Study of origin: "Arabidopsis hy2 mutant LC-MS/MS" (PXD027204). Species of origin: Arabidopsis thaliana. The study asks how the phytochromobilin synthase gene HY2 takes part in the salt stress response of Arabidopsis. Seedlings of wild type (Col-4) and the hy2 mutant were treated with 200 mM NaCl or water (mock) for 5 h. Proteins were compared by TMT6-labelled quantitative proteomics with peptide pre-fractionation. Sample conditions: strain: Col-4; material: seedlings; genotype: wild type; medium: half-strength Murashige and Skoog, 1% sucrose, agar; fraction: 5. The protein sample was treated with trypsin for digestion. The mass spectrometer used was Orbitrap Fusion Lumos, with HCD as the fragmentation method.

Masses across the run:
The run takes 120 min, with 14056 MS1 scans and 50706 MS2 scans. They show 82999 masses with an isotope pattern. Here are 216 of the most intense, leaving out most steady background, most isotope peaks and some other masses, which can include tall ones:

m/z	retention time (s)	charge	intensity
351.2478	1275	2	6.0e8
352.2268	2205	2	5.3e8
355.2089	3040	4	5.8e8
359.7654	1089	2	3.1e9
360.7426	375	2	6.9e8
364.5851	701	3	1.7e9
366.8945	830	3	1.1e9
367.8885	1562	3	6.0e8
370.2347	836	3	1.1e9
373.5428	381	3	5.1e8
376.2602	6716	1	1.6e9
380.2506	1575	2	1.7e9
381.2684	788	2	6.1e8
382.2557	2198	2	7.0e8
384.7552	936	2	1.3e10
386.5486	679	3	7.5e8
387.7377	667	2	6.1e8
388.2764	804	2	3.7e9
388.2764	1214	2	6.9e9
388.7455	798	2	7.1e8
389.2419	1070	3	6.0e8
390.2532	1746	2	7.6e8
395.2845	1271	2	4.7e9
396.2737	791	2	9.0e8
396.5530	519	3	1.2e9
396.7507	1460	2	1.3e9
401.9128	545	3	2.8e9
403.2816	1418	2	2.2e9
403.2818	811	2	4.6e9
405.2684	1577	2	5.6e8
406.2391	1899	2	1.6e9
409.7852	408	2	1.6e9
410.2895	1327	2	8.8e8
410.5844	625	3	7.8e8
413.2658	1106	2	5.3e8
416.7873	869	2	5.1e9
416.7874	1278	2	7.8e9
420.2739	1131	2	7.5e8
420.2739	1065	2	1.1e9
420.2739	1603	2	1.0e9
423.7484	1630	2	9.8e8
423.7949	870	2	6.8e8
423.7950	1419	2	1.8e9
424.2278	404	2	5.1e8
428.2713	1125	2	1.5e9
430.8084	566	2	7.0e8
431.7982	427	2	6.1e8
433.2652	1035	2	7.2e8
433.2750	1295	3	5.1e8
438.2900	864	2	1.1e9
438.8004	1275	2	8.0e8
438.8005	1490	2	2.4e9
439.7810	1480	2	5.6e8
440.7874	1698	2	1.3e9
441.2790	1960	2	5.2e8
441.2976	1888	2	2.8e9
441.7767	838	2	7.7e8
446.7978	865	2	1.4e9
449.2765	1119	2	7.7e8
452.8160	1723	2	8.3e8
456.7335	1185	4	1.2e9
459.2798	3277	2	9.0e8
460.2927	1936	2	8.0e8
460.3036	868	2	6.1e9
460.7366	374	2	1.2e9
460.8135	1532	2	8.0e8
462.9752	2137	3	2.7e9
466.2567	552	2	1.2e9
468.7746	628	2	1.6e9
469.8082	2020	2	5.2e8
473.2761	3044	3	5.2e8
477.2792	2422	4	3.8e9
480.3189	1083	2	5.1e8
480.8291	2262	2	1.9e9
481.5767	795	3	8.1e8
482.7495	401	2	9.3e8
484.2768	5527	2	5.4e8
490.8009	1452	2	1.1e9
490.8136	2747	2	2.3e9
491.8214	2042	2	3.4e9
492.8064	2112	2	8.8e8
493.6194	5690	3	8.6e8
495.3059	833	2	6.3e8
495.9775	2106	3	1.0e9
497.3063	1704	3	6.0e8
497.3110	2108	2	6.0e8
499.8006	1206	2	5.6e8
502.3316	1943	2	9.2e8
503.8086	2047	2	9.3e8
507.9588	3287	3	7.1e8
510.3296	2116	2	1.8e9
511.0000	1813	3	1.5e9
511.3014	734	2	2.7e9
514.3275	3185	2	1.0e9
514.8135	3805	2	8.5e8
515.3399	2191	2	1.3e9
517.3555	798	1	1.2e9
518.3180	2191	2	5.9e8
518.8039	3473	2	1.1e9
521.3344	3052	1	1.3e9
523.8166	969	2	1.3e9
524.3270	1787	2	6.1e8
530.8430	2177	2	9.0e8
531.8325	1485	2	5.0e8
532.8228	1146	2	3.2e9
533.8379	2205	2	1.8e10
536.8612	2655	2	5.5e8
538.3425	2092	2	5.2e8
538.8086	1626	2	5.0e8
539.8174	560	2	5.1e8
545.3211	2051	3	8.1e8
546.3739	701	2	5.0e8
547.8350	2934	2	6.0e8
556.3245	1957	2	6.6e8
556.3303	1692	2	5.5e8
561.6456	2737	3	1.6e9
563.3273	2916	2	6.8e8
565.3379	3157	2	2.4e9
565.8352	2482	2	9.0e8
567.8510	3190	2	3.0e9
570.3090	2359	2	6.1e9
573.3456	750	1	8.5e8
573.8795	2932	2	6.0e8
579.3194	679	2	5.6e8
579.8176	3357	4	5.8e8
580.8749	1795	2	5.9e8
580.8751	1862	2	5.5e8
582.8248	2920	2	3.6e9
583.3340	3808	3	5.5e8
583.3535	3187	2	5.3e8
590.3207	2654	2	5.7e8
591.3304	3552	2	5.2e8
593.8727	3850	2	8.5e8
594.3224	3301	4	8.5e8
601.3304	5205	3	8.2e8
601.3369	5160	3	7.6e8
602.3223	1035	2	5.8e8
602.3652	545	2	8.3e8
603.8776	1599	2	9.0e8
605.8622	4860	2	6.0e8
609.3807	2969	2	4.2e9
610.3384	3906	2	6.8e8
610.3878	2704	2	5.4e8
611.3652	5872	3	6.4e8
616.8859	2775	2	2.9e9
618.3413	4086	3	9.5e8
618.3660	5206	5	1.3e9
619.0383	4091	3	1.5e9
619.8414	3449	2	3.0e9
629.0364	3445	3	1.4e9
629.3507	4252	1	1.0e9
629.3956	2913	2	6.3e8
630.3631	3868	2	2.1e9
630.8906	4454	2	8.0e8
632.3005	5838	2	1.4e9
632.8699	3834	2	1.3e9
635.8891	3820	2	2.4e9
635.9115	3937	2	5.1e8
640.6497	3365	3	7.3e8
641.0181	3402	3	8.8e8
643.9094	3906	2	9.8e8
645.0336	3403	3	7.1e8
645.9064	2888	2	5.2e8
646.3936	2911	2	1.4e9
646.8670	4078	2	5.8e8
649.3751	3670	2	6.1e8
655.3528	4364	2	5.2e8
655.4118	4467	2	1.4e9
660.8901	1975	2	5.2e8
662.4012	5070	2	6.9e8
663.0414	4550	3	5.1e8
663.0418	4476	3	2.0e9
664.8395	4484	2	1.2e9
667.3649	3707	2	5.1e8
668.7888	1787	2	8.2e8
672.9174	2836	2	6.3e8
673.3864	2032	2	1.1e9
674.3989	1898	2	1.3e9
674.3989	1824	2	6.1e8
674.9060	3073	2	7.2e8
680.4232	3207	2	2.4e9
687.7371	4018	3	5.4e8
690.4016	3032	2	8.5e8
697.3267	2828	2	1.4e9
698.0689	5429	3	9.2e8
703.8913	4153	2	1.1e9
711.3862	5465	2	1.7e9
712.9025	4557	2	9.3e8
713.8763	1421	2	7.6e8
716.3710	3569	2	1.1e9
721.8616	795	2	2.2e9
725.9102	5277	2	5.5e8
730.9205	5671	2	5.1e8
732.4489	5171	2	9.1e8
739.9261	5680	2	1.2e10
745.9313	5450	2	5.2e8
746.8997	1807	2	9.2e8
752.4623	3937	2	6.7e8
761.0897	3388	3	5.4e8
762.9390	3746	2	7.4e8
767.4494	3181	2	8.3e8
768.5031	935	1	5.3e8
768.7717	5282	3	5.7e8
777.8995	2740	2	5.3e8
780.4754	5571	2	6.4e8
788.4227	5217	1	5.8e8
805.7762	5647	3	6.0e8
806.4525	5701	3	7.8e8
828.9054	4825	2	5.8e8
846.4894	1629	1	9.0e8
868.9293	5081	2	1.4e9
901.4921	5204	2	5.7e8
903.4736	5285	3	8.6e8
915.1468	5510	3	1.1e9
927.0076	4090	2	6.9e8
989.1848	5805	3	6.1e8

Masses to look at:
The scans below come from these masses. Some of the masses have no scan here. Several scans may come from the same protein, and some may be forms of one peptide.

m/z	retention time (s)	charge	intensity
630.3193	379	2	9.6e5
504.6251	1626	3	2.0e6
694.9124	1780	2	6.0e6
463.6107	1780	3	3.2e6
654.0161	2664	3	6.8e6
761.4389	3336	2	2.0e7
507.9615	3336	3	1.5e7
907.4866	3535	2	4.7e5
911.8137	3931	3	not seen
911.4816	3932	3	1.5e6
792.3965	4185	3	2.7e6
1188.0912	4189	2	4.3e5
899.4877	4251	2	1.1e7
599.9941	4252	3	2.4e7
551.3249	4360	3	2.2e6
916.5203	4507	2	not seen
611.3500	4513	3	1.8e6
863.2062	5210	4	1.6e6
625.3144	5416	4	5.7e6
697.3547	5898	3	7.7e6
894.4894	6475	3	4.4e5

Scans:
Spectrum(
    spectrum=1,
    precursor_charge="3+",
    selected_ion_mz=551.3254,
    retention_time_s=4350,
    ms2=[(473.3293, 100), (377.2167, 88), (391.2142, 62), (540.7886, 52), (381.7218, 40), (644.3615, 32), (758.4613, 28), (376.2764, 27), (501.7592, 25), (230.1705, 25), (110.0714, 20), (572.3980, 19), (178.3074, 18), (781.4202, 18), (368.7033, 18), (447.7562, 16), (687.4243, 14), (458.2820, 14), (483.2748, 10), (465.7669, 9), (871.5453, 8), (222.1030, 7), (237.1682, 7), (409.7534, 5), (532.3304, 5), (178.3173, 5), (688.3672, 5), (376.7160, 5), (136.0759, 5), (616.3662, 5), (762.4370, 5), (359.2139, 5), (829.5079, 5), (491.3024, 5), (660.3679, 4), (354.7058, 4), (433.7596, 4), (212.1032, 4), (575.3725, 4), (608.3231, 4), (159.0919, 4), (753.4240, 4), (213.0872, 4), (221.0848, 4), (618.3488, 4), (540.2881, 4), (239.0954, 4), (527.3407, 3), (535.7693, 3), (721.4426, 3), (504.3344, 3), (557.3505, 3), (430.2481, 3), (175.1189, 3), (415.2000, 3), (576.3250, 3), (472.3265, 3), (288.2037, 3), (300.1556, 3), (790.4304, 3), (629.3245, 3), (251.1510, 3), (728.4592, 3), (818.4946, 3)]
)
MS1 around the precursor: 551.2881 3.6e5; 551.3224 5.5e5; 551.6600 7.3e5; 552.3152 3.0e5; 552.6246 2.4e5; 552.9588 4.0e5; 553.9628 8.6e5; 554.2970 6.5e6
Best match: (+229.16)-EVWHLADVPK(+229.16)
Est. probability: 0.99
From: Oxysterol-binding protein-related protein 3C (ORP3C, Q93Y40)
Fragment assignments:
y1	376.2764
y2	473.3293
y2²⁺	237.1682
y3	572.3980
y4	687.4243
y5	758.4613
y6	871.5453
b1	359.2139
b2	458.2820
b3	644.3615
b4	781.4202
b4²⁺	391.2142
b5²⁺	447.7562
b6²⁺	483.2748
b7²⁺	540.7886
a3	616.3662
a4	753.4240
int. HL	251.1510
int. LAD	300.1556
H immonium	110.0714
W immonium	159.0919
tag ion	230.1705

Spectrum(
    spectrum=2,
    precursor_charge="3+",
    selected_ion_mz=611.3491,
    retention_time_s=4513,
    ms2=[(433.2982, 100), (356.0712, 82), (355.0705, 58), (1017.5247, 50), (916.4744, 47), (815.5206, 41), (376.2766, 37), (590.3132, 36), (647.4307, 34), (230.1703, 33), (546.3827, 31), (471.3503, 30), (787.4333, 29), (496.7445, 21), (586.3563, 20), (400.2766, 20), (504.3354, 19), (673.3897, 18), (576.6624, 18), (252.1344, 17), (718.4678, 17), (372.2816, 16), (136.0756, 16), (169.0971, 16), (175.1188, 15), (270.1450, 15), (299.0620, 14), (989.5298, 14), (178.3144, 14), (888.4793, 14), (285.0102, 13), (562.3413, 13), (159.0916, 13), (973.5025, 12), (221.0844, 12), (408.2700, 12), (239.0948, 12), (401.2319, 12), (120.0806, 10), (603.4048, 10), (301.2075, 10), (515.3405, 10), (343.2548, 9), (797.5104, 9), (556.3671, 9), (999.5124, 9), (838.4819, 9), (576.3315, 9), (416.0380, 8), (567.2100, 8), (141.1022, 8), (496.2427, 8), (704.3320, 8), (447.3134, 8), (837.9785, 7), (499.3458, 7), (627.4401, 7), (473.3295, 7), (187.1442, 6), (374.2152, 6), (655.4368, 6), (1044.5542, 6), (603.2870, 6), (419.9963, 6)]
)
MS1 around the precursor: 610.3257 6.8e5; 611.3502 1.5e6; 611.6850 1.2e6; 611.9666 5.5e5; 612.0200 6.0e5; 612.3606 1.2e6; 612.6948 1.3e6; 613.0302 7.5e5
Best match: (+229.16)-LGWSNETPATIGK(+229.16)
Est. probability: 0.99
From: E3 ubiquitin-protein ligase KEG (KEG, Q9FY48)
Fragment assignments:
y1	376.2766
y2	433.2982
y3	546.3827
y4	647.4307
y5	718.4678
y6	815.5206
b1	343.2548
b2	400.2766
b3	586.3563
b4	673.3897
b5	787.4333
b6	916.4744
b7	1017.5247
y6-H2O	797.5104
b7-H2O	999.5124
a2	372.2816
a6	888.4793
a7	989.5298
int. PA-CO	141.1022
int. PA	169.0971
int. TPA-H2O	252.1344
int. TPA	270.1450
W immonium	159.0916
tag ion	230.1703

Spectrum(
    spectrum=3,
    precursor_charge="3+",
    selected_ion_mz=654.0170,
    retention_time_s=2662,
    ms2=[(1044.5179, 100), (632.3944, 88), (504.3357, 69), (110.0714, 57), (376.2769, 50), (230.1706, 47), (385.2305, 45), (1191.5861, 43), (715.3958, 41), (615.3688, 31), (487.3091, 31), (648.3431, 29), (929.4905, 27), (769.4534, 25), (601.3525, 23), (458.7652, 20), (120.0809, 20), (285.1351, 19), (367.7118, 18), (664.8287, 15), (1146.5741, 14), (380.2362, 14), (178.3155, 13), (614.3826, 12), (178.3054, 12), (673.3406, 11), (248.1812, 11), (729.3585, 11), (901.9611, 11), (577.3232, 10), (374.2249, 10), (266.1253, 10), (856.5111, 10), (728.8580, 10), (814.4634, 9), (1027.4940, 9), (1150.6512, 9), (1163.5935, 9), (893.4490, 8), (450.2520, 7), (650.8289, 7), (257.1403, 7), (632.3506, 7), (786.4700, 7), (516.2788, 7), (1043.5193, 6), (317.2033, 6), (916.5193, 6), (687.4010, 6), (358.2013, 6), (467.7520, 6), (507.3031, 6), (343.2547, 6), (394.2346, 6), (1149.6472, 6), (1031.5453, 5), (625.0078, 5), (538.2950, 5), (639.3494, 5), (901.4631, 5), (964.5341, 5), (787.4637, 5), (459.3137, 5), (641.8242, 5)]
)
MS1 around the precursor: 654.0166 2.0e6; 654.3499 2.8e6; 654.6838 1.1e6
Best match: (+229.16)-SGLNNVDDFHQQK(+229.16)
Est. probability: 0.99
From: Serine/threonine-protein kinase EDR1 (EDR1, Q9FPR3)
Fragment assignments:
y1	376.2769
y2	504.3357
y3	632.3944
y4	769.4534
y4²⁺	385.2305
y5	916.5193
y5²⁺	458.7652
y6	1031.5453
y6²⁺	516.2788
y7	1146.5741
b1	317.2033
b2	374.2249
b3	487.3091
b4	601.3525
b5	715.3958
b6	814.4634
b7	929.4905
b8	1044.5179
b9	1191.5861
b10²⁺	664.8287
b11²⁺	728.8580
y3-H2O	614.3826
y3-NH3	615.3688
y5-NH3²⁺	450.2520
b8-NH3	1027.4940
a3	459.3137
a5	687.4010
a6	786.4700
a9	1163.5935
precursor-NH3³⁺	648.3431
int. FH-CO	257.1403
int. HQ	266.1253
int. FH	285.1351
H immonium	110.0714
F immonium	120.0809
tag ion	230.1706
b11²⁺ M+1	729.3585

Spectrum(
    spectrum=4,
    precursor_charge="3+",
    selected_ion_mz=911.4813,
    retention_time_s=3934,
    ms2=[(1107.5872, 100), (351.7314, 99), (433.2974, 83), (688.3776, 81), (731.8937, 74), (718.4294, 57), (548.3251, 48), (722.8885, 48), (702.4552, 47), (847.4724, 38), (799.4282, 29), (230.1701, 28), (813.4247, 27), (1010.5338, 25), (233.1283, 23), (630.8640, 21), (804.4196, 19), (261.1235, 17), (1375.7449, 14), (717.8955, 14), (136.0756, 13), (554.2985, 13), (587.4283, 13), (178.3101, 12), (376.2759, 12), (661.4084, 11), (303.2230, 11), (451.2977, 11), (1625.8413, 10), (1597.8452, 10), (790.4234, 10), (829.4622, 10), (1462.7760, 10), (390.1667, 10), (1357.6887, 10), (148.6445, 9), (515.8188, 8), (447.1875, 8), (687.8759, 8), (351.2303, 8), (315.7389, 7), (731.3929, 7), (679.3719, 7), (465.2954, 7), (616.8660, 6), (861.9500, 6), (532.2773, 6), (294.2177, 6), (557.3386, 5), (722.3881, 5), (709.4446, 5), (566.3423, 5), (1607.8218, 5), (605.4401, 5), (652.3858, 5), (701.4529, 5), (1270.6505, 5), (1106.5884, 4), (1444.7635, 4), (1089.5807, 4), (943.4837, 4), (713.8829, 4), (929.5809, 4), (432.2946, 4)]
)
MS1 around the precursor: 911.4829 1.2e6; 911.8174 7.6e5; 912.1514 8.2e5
Best match: (+229.16)-K(+229.16)N(+0.98)GGITTEDSYPYEGIDGK(+229.16)
Est. probability: 0.99
From: KDEL-tailed cysteine endopeptidase CEP2 (CEP2, Q9STL4)
Fragment assignments:
y1	376.2759
y2	433.2974
y3	548.3251
y4	661.4084
y5	718.4294
y6	847.4724
y7	1010.5338
y8	1107.5872
y8²⁺	554.2985
y9	1270.6505
y10	1357.6887
b1	587.4283
b1²⁺	294.2177
b2	702.4552
b2²⁺	351.7314
b5	929.5809
b5²⁺	465.2954
b6²⁺	515.8188
b7²⁺	566.3423
b8²⁺	630.8640
b9	1375.7449
b9²⁺	688.3776
b10	1462.7760
b10²⁺	731.8937
b11	1625.8413
b11²⁺	813.4247
b12²⁺	861.9500
b13²⁺	943.4837
y6-H2O	829.4622
y8-H2O	1089.5807
b7-H2O²⁺	557.3386
b9-H2O²⁺	679.3719
b10-H2O	1444.7635
b10-H2O²⁺	722.8885
b11-H2O	1607.8218
b11-H2O²⁺	804.4196
a11	1597.8452
int. YP-CO	233.1283
int. YP	261.1235
int. PYE	390.1667
int. PYEG	447.1875
Y immonium	136.0756
tag ion	230.1701

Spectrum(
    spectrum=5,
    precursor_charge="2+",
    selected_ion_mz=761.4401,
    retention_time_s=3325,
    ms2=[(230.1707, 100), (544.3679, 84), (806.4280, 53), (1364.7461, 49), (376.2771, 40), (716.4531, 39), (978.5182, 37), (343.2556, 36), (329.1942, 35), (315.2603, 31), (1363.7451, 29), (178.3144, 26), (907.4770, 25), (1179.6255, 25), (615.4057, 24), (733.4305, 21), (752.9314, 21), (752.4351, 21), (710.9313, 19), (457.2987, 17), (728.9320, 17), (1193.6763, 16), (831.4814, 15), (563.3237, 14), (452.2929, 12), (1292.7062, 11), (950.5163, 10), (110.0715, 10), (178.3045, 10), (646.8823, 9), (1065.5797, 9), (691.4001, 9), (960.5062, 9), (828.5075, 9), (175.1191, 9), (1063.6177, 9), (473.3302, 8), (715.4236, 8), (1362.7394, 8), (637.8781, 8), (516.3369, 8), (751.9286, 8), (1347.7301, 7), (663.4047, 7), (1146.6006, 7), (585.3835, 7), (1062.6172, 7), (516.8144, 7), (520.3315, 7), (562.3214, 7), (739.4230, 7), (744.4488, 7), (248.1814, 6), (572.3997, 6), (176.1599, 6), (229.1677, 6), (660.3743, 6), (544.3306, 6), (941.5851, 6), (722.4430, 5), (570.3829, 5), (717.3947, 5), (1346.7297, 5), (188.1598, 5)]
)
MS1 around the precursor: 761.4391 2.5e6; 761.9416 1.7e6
Best match: (+229.16)-INSFDTAPAK(+229.16)
Est. probability: 0.99
From: Oxysterol-binding protein-related protein 3C (ORP3C, Q93Y40)
Fragment assignments:
y1	376.2771
y3	544.3679
y4	615.4057
y5	716.4531
y6	831.4814
y8	1065.5797
y9	1179.6255
b1	343.2556
b2	457.2987
b3	544.3306
b4	691.4001
b5	806.4280
b6	907.4770
b7	978.5182
b9	1146.6006
b7-H2O	960.5062
a1	315.2603
a3	516.3369
a4	663.4047
a7	950.5163
precursor-H2O²⁺	752.4351
precursor-NH3²⁺	752.9314
tag ion	230.1707
Probably mixed in: (+229.16)-GVVTEIIHDPGR/2 at m/z 761.43, with y1 175.1191, y3 329.1942, b5 715.4236, b6 828.5075, b7 941.5851, b9 1193.6763

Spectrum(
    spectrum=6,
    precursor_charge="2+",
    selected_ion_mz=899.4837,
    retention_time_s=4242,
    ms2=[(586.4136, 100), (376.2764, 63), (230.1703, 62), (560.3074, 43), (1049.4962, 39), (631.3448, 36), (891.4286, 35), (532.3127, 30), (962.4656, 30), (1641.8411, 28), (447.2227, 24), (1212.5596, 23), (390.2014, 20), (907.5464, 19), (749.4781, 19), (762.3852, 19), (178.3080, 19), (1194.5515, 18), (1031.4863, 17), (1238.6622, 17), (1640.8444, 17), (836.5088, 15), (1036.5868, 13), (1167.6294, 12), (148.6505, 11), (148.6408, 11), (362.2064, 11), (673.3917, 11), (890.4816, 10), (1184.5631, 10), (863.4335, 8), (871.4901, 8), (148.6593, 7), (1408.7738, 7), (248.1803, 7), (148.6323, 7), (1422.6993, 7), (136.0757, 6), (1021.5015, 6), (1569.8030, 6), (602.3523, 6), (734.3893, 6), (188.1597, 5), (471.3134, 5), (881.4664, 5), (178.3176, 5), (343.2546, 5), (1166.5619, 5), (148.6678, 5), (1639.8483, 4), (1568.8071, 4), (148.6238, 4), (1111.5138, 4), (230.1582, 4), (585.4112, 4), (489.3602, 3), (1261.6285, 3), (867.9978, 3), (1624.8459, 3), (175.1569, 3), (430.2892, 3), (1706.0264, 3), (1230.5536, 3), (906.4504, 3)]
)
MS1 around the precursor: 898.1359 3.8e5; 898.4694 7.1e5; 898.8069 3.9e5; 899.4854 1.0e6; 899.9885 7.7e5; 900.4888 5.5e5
Best match: (+229.16)-C(+57.02)GIAMEASYPIK(+229.16)
Est. probability: 0.65
Alternative assignments: (+229.16)-C(+57.02)GIAMEASYPLK(+229.16) [0.35]
Leucine and isoleucine cannot be told apart here.
From: KDEL-tailed cysteine endopeptidase CEP2 (CEP2, Q9STL4) (or a close relative)
Fragment assignments, taking the likeliest candidate:
y1	376.2764
y2	489.3602
y3	586.4136
y4	749.4781
y5	836.5088
y6	907.5464
y7	1036.5868
y8	1167.6294
y9	1238.6622
y11	1408.7738
b1	390.2014
b2	447.2227
b3	560.3074
b4	631.3448
b5	762.3852
b6	891.4286
b7	962.4656
b8	1049.4962
b9	1212.5596
b11	1422.6993
b8-H2O	1031.4863
b9-H2O	1194.5515
a1	362.2064
a3	532.3127
a5	734.3893
a6	863.4335
a8	1021.5015
a9	1184.5631
precursor-H2O²⁺	890.4816
Y immonium	136.0757
tag ion	230.1703

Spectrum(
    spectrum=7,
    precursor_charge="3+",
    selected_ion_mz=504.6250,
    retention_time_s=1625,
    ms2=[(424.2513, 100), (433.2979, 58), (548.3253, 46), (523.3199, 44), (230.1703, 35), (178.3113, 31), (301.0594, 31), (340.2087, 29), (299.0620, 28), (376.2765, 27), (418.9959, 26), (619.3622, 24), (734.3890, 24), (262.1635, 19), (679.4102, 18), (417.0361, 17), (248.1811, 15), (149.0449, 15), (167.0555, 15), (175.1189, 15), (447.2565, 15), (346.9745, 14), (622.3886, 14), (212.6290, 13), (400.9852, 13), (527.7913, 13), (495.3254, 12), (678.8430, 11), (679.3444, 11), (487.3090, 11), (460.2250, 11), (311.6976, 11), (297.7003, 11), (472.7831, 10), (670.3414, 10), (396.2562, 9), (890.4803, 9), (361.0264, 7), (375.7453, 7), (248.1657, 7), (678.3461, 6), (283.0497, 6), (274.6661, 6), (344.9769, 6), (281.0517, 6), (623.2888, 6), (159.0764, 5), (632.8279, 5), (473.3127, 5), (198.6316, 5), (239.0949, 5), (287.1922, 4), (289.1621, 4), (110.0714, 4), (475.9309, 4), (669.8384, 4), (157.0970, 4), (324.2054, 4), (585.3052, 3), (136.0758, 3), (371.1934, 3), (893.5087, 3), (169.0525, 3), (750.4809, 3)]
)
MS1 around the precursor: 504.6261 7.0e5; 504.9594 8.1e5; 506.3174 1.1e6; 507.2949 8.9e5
Best match: (+229.16)-GHVVGVDAN(+0.98)GK(+229.16)
Est. probability: 0.99
From: E3 ubiquitin-protein ligase KEG (KEG, Q9FY48)
Fragment assignments:
y1	376.2765
y2	433.2979
y3	548.3253
y3²⁺	274.6661
y4	619.3622
y5	734.3890
y7	890.4803
b1	287.1922
b2	424.2513
b2²⁺	212.6290
b3	523.3199
b3²⁺	262.1635
b4	622.3886
b4²⁺	311.6976
b5	679.4102
b5²⁺	340.2087
b7	893.5087
b7²⁺	447.2565
a2	396.2562
a3	495.3254
int. VG	157.0970
int. VGVD	371.1934
H immonium	110.0714
tag ion	230.1703

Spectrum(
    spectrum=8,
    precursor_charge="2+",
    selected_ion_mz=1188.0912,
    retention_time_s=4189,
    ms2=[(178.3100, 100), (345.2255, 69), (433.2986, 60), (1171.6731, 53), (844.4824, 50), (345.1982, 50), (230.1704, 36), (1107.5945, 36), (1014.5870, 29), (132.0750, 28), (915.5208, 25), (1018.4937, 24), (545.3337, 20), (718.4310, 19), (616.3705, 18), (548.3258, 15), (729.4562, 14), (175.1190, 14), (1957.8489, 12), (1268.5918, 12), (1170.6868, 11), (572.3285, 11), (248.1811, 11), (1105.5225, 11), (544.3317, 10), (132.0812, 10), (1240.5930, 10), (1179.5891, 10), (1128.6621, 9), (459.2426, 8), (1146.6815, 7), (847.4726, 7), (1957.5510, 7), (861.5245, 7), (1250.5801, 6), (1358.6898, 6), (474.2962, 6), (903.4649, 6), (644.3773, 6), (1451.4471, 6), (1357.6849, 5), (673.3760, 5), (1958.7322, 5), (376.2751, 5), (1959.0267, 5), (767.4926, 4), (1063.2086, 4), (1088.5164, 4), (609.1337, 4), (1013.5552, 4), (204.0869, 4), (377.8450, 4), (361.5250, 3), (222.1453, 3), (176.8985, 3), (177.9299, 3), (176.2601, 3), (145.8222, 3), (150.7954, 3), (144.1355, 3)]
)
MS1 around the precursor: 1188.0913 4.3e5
Against scan 4, the neutral mass is about 357.25 Da lighter. Recurring here: that scan's y1, y2, y3, y5, y6, y8 and y10. Moved by the same mass: that scan's b2 to 345.1982 (b1 here), b5 to 572.3285 (b4 here), b9 to 1018.4937 (b8 here), b10 to 1105.5225 (b9 here), b11 to 1268.5918 (b10 here).
Best match: (+229.16)-N(+0.98)GGITTEDSYPYEGIDGK(+229.16)
Est. probability: 0.99
From: KDEL-tailed cysteine endopeptidase CEP2 (CEP2, Q9STL4)
Fragment assignments:
y1	376.2751
y2	433.2986
y3	548.3258
y5	718.4310
y6	847.4726
y8	1107.5945
y10	1357.6849
b1	345.1982
b3	459.2426
b4	572.3285
b5	673.3760
b7	903.4649
b8	1018.4937
b9	1105.5225
b10	1268.5918
y4-NH3	644.3773
b10-H2O	1250.5801
a4	544.3317
a10	1240.5930
precursor-NH3²⁺	1179.5891
tag ion	230.1704
y10 M+1	1358.6898

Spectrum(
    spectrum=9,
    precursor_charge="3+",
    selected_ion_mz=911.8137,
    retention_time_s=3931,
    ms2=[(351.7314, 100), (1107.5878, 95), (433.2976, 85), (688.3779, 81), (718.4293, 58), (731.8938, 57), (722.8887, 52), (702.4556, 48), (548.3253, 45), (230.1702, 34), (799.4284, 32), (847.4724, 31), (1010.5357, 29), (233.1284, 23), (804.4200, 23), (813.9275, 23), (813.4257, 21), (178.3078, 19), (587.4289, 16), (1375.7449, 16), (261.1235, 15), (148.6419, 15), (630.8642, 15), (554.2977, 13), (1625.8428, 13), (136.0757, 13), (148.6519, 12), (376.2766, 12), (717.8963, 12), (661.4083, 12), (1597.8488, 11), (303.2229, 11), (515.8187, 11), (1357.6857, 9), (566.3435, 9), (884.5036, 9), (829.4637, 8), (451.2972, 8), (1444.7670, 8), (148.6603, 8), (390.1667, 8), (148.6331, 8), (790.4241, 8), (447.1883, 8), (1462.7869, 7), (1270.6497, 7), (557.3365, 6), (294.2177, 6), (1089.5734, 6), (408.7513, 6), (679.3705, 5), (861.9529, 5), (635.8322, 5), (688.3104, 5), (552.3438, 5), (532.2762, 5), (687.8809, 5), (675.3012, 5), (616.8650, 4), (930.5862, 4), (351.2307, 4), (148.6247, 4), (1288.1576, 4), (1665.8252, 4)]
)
Best match: (+229.16)-K(+229.16)N(+0.98)GGITTEDSYPYEGIDGK(+229.16) picked at isotope +1
Est. probability: 0.90
From: KDEL-tailed cysteine endopeptidase CEP2 (CEP2, Q9STL4)
Fragment assignments:
y1	376.2766
y2	433.2976
y3	548.3253
y4	661.4083
y5	718.4293
y6	847.4724
y7	1010.5357
y8	1107.5878
y8²⁺	554.2977
y9	1270.6497
y9²⁺	635.8322
y10	1357.6857
b1	587.4289
b1²⁺	294.2177
b2	702.4556
b2²⁺	351.7314
b4²⁺	408.7513
b6²⁺	515.8187
b7²⁺	566.3435
b8²⁺	630.8642
b9	1375.7449
b9²⁺	688.3779
b10	1462.7869
b10²⁺	731.8938
b11	1625.8428
b11²⁺	813.4257
b12²⁺	861.9529
y6-H2O	829.4637
y8-H2O	1089.5734
b7-H2O²⁺	557.3365
b9-H2O²⁺	679.3705
b10-H2O	1444.7670
b10-H2O²⁺	722.8887
b11-H2O²⁺	804.4200
a11	1597.8488
int. YP-CO	233.1284
int. YP	261.1235
int. PYE	390.1667
int. PYEG	447.1883
int. PYEGID	675.3012
Y immonium	136.0757
tag ion	230.1702
b11²⁺ M+1	813.9275

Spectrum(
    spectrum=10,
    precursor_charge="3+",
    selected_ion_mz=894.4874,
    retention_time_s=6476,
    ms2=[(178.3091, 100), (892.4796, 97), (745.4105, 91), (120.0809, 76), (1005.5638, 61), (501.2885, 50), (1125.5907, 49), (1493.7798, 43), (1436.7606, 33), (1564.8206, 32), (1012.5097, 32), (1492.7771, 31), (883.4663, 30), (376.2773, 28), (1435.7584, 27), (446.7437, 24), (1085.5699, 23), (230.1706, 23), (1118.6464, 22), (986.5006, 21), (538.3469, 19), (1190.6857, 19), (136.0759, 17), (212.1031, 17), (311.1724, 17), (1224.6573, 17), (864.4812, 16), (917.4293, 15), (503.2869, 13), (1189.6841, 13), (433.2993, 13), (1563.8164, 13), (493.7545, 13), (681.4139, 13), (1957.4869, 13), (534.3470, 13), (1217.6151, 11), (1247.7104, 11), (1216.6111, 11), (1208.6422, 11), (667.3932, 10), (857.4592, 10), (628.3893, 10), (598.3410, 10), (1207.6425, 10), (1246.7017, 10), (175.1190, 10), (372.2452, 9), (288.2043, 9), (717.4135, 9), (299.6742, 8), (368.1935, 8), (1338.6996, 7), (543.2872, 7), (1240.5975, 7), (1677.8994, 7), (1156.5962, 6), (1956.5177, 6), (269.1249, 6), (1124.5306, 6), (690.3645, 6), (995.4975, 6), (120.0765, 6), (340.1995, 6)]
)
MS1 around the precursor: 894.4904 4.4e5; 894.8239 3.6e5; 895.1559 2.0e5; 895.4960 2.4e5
Best match: (+229.16)-AAEPFFLLAGPNVIESEEHILR
Est. probability: 0.99
From: 2-dehydro-3-deoxyphosphooctonate aldolase 1 (KDSA1, Q9AV97)
Fragment assignments:
y1	175.1190
y2	288.2043
y4	538.3469
y5	667.3932
y7	883.4663
y8	1012.5097
y9	1125.5907
y10	1224.6573
y11	1338.6996
y12	1435.7584
y13	1492.7771
y14	1563.8164
b2	372.2452
b3	501.2885
b4	598.3410
b5	745.4105
b6	892.4796
b7	1005.5638
b8	1118.6464
b9	1189.6841
b10	1246.7017
y10-NH3	1207.6425
a5	717.4135
a6	864.4812
int. PN	212.1031
int. GPN	269.1249
int. PNV	311.1724
int. GPNV	368.1935
F immonium	120.0809
tag ion	230.1706
b9 M+1	1190.6857
y10-NH3 M+1	1208.6422
b10 M+1	1247.7104
y12 M+1	1436.7606
y13 M+1	1493.7798

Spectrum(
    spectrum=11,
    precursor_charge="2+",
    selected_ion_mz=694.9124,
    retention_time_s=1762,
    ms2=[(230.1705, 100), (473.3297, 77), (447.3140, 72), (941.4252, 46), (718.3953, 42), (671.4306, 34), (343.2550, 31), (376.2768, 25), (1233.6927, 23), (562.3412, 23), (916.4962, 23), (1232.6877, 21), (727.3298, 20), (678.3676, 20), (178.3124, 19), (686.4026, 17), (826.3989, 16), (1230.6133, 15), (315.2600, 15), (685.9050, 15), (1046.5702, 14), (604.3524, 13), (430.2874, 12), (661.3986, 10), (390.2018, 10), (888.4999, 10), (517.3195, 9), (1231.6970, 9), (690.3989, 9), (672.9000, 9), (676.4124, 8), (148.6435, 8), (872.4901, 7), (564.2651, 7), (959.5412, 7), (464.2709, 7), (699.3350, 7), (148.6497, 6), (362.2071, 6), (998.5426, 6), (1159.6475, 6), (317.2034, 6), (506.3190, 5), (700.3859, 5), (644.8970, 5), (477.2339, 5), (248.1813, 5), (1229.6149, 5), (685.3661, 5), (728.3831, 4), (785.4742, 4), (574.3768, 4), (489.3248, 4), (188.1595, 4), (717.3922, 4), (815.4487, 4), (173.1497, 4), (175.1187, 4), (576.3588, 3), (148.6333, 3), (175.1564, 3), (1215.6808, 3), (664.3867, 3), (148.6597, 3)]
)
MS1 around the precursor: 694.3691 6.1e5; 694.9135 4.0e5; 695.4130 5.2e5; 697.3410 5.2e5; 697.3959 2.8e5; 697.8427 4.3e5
Best match: (+229.16)-LSSSNPTPK(+229.16)
Est. probability: 0.99
From: KDEL-tailed cysteine endopeptidase CEP2 (CEP2, Q9STL4)
Fragment assignments:
y1	376.2768
y2	473.3297
y3	574.3768
y4	671.4306
y5	785.4742
y7	959.5412
y8	1046.5702
b1	343.2550
b2	430.2874
b3	517.3195
b4	604.3524
b5	718.3953
b6	815.4487
b7	916.4962
b5-H2O	700.3859
a1	315.2600
a3	489.3248
a4	576.3588
a5	690.3989
a7	888.4999
precursor-H2O²⁺	685.9050
precursor-NH3²⁺	686.4026
tag ion	230.1705

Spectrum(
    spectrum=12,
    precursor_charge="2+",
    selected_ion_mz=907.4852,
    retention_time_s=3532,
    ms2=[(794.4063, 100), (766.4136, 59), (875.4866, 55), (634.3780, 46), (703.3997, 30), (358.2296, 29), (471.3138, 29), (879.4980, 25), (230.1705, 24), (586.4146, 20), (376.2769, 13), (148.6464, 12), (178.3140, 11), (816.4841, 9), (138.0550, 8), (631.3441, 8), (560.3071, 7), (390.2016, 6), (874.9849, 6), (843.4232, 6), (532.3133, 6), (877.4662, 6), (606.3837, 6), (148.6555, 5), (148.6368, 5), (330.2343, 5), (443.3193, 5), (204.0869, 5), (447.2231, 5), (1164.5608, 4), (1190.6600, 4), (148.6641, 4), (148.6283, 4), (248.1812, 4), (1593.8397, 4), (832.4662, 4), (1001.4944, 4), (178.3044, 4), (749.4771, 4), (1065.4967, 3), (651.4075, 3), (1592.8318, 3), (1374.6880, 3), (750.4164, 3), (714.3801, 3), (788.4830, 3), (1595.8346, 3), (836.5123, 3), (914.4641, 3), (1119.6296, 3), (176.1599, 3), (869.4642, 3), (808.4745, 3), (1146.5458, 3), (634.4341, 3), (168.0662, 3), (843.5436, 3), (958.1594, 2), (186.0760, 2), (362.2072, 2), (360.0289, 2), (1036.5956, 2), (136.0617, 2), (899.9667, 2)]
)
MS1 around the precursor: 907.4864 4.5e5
Best match: (+229.16)-C(+57.02)GIAM(+15.99)EASYPIK(+229.16)
Est. probability: 0.60
Alternative assignments: (+229.16)-C(+57.02)GIAM(+15.99)EASYPLK(+229.16) [0.30]
Leucine and isoleucine cannot be told apart here.
From: KDEL-tailed cysteine endopeptidase CEP2 (CEP2, Q9STL4) (or a close relative)
Fragment assignments, taking the likeliest candidate:
y1	376.2769
y3	586.4146
y4	749.4771
y5	836.5123
y7	1036.5956
b1	390.2016
b2	447.2231
b3	560.3071
b4	631.3441
b8	1065.4967
y8-CH4SO	1119.6296
y9-CH4SO	1190.6600
b5-CH4SO	714.3801
b6-CH4SO	843.4232
b7-CH4SO	914.4641
b8-CH4SO	1001.4944
b9-CH4SO	1164.5608
b11-CH4SO	1374.6880
a1	362.2072
a3	532.3133
precursor-CH4SO²⁺	875.4866
tag ion	230.1705

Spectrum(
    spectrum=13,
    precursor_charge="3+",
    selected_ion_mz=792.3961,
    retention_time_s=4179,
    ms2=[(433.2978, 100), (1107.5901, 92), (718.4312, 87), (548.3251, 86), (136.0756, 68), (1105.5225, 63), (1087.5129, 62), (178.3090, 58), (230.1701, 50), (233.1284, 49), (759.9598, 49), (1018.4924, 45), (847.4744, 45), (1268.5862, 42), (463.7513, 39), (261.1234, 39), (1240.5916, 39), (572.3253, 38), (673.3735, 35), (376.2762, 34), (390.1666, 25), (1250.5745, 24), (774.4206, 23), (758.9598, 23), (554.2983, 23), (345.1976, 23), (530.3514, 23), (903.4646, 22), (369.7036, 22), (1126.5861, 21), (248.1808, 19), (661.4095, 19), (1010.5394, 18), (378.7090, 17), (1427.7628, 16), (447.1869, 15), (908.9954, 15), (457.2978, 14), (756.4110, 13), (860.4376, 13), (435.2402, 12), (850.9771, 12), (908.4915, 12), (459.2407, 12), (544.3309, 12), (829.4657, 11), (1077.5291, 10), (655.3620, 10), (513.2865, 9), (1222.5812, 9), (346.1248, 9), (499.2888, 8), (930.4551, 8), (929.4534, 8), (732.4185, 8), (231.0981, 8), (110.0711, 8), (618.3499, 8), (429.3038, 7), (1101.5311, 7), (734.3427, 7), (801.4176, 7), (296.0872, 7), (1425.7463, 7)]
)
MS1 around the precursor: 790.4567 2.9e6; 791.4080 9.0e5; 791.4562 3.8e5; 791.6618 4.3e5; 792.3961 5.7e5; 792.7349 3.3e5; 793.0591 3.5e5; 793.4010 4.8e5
The same neutral mass as scan 8, in a different charge state and at about the same time. The peaks in common include scan 8's b9, b10, y1, y2, y3, y5, y6 and y8.
Best match: (+229.16)-N(+0.98)GGITTEDSYPYEGIDGK(+229.16)
Est. probability: 0.99
From: KDEL-tailed cysteine endopeptidase CEP2 (CEP2, Q9STL4)
Fragment assignments:
y1	376.2762
y2	433.2978
y3	548.3251
y4	661.4095
y5	718.4312
y6	847.4744
y7	1010.5394
y8	1107.5901
y8²⁺	554.2983
b1	345.1976
b3	459.2407
b4	572.3253
b5	673.3735
b6	774.4206
b7	903.4646
b8	1018.4924
b9	1105.5225
b10	1268.5862
y6-H2O	829.4657
b5-H2O	655.3620
b6-H2O	756.4110
b9-H2O	1087.5129
b10-H2O	1250.5745
a4	544.3309
a9	1077.5291
a10	1240.5916
int. TE	231.0981
int. YP-CO	233.1284
int. YP	261.1234
int. TED	346.1248
int. PYE	390.1666
int. PYEG	447.1869
Y immonium	136.0756
tag ion	230.1701

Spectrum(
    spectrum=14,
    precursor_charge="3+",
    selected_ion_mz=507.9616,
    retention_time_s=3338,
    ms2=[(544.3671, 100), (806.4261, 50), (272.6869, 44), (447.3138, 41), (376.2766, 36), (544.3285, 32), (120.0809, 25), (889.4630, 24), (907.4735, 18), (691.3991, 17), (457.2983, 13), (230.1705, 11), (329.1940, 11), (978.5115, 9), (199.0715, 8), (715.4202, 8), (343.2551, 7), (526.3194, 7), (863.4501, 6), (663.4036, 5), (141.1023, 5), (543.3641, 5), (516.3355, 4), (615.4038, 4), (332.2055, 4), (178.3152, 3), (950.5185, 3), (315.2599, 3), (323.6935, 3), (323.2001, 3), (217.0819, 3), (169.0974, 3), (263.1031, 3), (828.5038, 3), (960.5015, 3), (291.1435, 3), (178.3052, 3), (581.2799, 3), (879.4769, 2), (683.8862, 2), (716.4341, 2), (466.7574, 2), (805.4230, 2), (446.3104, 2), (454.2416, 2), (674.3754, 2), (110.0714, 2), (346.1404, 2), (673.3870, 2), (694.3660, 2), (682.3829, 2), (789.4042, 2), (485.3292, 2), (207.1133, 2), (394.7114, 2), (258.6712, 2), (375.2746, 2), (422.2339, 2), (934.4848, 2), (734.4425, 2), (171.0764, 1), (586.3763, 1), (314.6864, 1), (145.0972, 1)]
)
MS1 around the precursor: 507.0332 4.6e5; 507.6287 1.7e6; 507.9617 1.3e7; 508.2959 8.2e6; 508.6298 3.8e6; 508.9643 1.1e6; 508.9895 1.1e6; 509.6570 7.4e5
Same neutral mass as scan 5, in a different charge state and at about the same time. Shared peaks include that scan's b3, b4, b5, b6, b7, y1, y3 and y4.
Best match: (+229.16)-INSFDTAPAK(+229.16)
Est. probability: 0.99
From: Oxysterol-binding protein-related protein 3C (ORP3C, Q93Y40)
Fragment assignments:
y1	376.2766
y2	447.3138
y3	544.3671
y3²⁺	272.6869
y4	615.4038
b1	343.2551
b2	457.2983
b3	544.3285
b4	691.3991
b5	806.4261
b6	907.4735
b7	978.5115
b3-H2O	526.3194
b4-H2O	673.3870
b4-NH3	674.3754
b5-NH3	789.4042
b6-H2O	889.4630
b7-H2O	960.5015
a1	315.2599
a3	516.3355
a4	663.4036
a6	879.4769
a7	950.5185
int. AP-CO	141.1023
int. AP	169.0974
int. DT-H2O	199.0715
int. DT	217.0819
int. FD	263.1031
F immonium	120.0809
tag ion	230.1705
Probably mixed in: (+229.16)-GVVTEIIHDPGR/3 at m/z 507.96, with y3 329.1940, b3 485.3292, y5 581.2799, b4 586.3763, y6 694.3660, b5 715.4202, b6 828.5038

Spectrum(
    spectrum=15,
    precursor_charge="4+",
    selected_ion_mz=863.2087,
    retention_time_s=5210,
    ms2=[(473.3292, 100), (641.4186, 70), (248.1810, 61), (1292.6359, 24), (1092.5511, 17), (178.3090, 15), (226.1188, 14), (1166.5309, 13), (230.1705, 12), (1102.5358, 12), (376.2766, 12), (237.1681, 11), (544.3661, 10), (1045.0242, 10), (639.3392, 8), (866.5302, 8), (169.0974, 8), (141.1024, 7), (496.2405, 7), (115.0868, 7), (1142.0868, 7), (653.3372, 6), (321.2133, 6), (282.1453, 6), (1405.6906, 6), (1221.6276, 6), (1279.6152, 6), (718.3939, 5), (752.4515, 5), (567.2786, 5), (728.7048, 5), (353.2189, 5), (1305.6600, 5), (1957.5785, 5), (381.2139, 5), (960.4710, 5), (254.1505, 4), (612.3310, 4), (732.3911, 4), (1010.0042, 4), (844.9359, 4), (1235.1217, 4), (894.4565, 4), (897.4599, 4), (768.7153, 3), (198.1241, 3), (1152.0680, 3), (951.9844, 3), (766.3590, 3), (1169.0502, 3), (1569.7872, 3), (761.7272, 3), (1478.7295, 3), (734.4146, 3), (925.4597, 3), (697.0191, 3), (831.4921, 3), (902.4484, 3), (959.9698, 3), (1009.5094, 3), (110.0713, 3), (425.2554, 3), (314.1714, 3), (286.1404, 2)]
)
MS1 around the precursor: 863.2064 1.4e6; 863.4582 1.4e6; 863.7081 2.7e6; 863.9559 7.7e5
Best match: (+229.16)-NNPLVGRSPAPMMWK(+229.16)NYSC(+57.02)NEAPK(+229.16) picked at isotope +1
Est. probability: 0.55
Alternative assignments: none of these [0.45]
From: Serine/threonine-protein kinase EDR1 (EDR1, Q9FPR3), if the peptide is right
Fragment assignments:
y1	376.2766
y2	473.3292
y2²⁺	237.1681
y3	544.3661
y17²⁺	1235.1217
tag ion	230.1705

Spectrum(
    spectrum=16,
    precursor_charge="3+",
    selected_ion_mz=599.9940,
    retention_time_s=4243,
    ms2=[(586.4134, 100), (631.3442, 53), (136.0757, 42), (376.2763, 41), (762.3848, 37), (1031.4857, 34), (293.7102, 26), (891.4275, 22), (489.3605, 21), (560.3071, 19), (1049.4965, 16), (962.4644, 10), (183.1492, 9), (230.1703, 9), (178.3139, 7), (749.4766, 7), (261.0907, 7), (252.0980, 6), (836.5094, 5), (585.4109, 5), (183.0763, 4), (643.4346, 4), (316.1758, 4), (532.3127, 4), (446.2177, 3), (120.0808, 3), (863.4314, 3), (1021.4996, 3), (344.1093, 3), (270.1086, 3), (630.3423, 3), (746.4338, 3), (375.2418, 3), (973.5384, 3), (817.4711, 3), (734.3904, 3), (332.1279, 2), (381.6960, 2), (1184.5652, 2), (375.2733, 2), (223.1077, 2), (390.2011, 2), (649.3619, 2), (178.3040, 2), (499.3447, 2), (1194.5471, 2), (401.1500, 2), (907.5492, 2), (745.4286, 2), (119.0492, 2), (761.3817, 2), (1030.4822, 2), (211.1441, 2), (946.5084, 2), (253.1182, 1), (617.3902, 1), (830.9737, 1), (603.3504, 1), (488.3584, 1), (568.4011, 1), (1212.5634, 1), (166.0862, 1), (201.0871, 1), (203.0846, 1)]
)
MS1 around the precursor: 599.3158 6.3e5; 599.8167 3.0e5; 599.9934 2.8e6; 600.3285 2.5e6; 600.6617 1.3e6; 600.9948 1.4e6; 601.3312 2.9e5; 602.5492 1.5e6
Best match: (+229.16)-C(+57.02)GIAMEASYPIK(+229.16)
Est. probability: 0.65
Alternative assignments: (+229.16)-C(+57.02)GIAMEASYPLK(+229.16) [0.35]
Leucine and isoleucine cannot be told apart here.
From: KDEL-tailed cysteine endopeptidase CEP2 (CEP2, Q9STL4) (or a close relative)
Fragment assignments, taking the likeliest candidate:
y1	376.2763
y2	489.3605
y3	586.4134
y3²⁺	293.7102
y4	749.4766
y4²⁺	375.2418
y5	836.5094
y6	907.5492
b1	390.2011
b3	560.3071
b4	631.3442
b5	762.3848
b6	891.4275
b7	962.4644
b8	1049.4965
b9	1212.5634
y3-H2O	568.4011
b8-H2O	1031.4857
b9-H2O	1194.5471
a3	532.3127
a4	603.3504
a5	734.3904
a6	863.4314
a8	1021.4996
a9	1184.5652
int. EA-H2O	183.0763
int. PI-CO	183.1492
int. EA	201.0871
int. AM	203.0846
int. PI	211.1441
int. ME	261.0907
int. AME	332.1279
Y immonium	136.0757
tag ion	230.1703

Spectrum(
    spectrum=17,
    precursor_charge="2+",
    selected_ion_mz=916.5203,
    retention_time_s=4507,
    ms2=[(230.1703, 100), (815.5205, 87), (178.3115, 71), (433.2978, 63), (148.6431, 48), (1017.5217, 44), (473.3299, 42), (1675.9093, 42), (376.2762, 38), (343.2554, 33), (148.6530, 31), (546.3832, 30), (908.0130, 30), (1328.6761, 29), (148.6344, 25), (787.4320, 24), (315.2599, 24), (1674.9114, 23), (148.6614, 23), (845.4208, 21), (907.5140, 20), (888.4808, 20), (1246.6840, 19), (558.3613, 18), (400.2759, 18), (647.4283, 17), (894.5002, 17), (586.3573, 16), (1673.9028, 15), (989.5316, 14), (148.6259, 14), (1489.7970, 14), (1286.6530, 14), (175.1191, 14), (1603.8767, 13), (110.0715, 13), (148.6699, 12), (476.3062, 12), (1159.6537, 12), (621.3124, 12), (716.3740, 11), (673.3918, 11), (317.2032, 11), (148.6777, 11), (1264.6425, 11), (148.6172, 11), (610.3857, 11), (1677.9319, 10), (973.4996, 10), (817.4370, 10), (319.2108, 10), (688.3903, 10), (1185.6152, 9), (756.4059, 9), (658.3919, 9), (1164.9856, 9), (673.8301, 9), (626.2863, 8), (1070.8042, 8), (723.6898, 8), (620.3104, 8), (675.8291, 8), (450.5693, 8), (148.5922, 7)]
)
The same neutral mass as scan 2, in a different charge state and at about the same time. Recurring here: scan 2's b4, b5, b7, y1, y2, y3, y4 and y6.
Best match: (+229.16)-LGWSNETPATIGK(+229.16)
Est. probability: 0.95
From: E3 ubiquitin-protein ligase KEG (KEG, Q9FY48)
Fragment assignments:
y1	376.2762
y2	433.2978
y3	546.3832
y4	647.4283
y6	815.5205
y9	1159.6537
y10	1246.6840
y12	1489.7970
b1	343.2554
b2	400.2759
b3	586.3573
b4	673.3918
b5	787.4320
b7	1017.5217
b9	1185.6152
b10	1286.6530
a1	315.2599
a3	558.3613
a7	989.5316
precursor-H2O²⁺	907.5140
precursor-NH3²⁺	908.0130
tag ion	230.1703

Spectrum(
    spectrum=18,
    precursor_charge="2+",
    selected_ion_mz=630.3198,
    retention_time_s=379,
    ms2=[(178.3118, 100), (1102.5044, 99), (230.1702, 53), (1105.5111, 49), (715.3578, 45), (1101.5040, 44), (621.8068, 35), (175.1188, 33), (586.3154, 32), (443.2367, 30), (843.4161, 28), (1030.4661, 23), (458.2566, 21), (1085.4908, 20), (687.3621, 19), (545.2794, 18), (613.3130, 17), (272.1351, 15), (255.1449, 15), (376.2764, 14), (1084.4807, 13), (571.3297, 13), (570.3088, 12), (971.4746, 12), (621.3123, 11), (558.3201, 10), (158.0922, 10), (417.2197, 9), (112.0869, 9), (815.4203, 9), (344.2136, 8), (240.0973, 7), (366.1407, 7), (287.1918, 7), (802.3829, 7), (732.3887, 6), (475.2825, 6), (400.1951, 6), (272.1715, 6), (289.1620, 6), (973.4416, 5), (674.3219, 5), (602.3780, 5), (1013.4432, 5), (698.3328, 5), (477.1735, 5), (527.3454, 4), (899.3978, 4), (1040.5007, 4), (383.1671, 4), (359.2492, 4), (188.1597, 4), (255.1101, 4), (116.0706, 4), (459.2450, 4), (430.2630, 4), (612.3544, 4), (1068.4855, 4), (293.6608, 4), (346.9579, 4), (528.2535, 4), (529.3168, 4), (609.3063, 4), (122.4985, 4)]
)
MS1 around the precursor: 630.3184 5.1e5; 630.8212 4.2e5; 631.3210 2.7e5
Best match: (+229.16)-GGNQEQQNR
Est. probability: 0.99
From: Serine/threonine-protein kinase EDR1 (EDR1, Q9FPR3)
Fragment assignments:
y1	175.1188
y2	289.1620
y3	417.2197
y4	545.2794
y5	674.3219
y6	802.3829
y8	973.4416
b1	287.1918
b2	344.2136
b3	458.2566
b4	586.3154
b5	715.3578
b6	843.4161
b7	971.4746
y1-NH3	158.0922
y2-NH3	272.1351
y3-NH3	400.1951
y4-NH3	528.2535
y7-NH3	899.3978
b5-NH3	698.3328
b8-NH3	1068.4855
a3	430.2630
a4	558.3201
a5	687.3621
a6	815.4203
precursor-H2O²⁺	621.3123
precursor-NH3²⁺	621.8068
R-NH3 immonium	112.0869
tag ion	230.1702

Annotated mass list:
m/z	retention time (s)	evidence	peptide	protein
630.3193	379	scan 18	(+229.16)-GGNQEQQNR	EDR1
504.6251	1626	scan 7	(+229.16)-GHVVGVDAN(+0.98)GK(+229.16)	KEG
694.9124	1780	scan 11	(+229.16)-LSSSNPTPK(+229.16)	CEP2
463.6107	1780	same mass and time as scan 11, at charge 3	(+229.16)-LSSSNPTPK(+229.16)	CEP2
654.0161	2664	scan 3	(+229.16)-SGLNNVDDFHQQK(+229.16)	EDR1
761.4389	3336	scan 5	(+229.16)-INSFDTAPAK(+229.16)	ORP3C
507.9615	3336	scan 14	(+229.16)-INSFDTAPAK(+229.16)	ORP3C
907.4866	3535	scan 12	(+229.16)-C(+57.02)GIAM(+15.99)EASYPIK(+229.16) (I or L uncertain)	CEP2 (or a close relative)
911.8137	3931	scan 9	(+229.16)-K(+229.16)N(+0.98)GGITTEDSYPYEGIDGK(+229.16) picked at isotope +1	CEP2
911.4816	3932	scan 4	(+229.16)-K(+229.16)N(+0.98)GGITTEDSYPYEGIDGK(+229.16)	CEP2
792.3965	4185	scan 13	(+229.16)-N(+0.98)GGITTEDSYPYEGIDGK(+229.16)	CEP2
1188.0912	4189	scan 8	(+229.16)-N(+0.98)GGITTEDSYPYEGIDGK(+229.16)	CEP2
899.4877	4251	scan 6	(+229.16)-C(+57.02)GIAMEASYPIK(+229.16) (I or L uncertain)	CEP2 (or a close relative)
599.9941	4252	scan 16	(+229.16)-C(+57.02)GIAMEASYPIK(+229.16) (I or L uncertain)	CEP2 (or a close relative)
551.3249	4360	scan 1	(+229.16)-EVWHLADVPK(+229.16)	ORP3C
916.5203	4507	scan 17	(+229.16)-LGWSNETPATIGK(+229.16)	KEG
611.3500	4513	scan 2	(+229.16)-LGWSNETPATIGK(+229.16)	KEG
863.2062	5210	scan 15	(+229.16)-NNPLVGRSPAPMMWK(+229.16)NYSC(+57.02)NEAPK(+229.16) picked at isotope +1 (uncertain)	EDR1, if the peptide is right
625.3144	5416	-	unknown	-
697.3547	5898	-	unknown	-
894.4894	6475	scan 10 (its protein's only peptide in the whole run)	(+229.16)-AAEPFFLLAGPNVIESEEHILR	KDSA1 (rests on one peptide)

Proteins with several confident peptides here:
- Scans 1, 5 and 14: 2 peptides of Oxysterol-binding protein-related protein 3C (ORP3C, Q93Y40). These scans cover residues 315-324 and 337-346 of its 457 residues.
- Scans 2, 7 and 17: 2 peptides of E3 ubiquitin-protein ligase KEG (KEG, Q9FY48). These scans cover residues 1196-1208 and 1588-1598 of its 1625 residues.
- Scans 3 and 18: 2 peptides of Serine/threonine-protein kinase EDR1 (EDR1, Q9FPR3). These scans cover residues 11-19 and 476-488 of its 933 residues. Scan 15 may belong here too.
- Scans 4, 6, 8, 9, 11, 12, 13 and 16: 4 peptides of KDEL-tailed cysteine endopeptidase CEP2 (CEP2, Q9STL4). These scans cover residues 205-223 and 333-353 of its 361 residues. 1 of the peptides could also come from a close relative.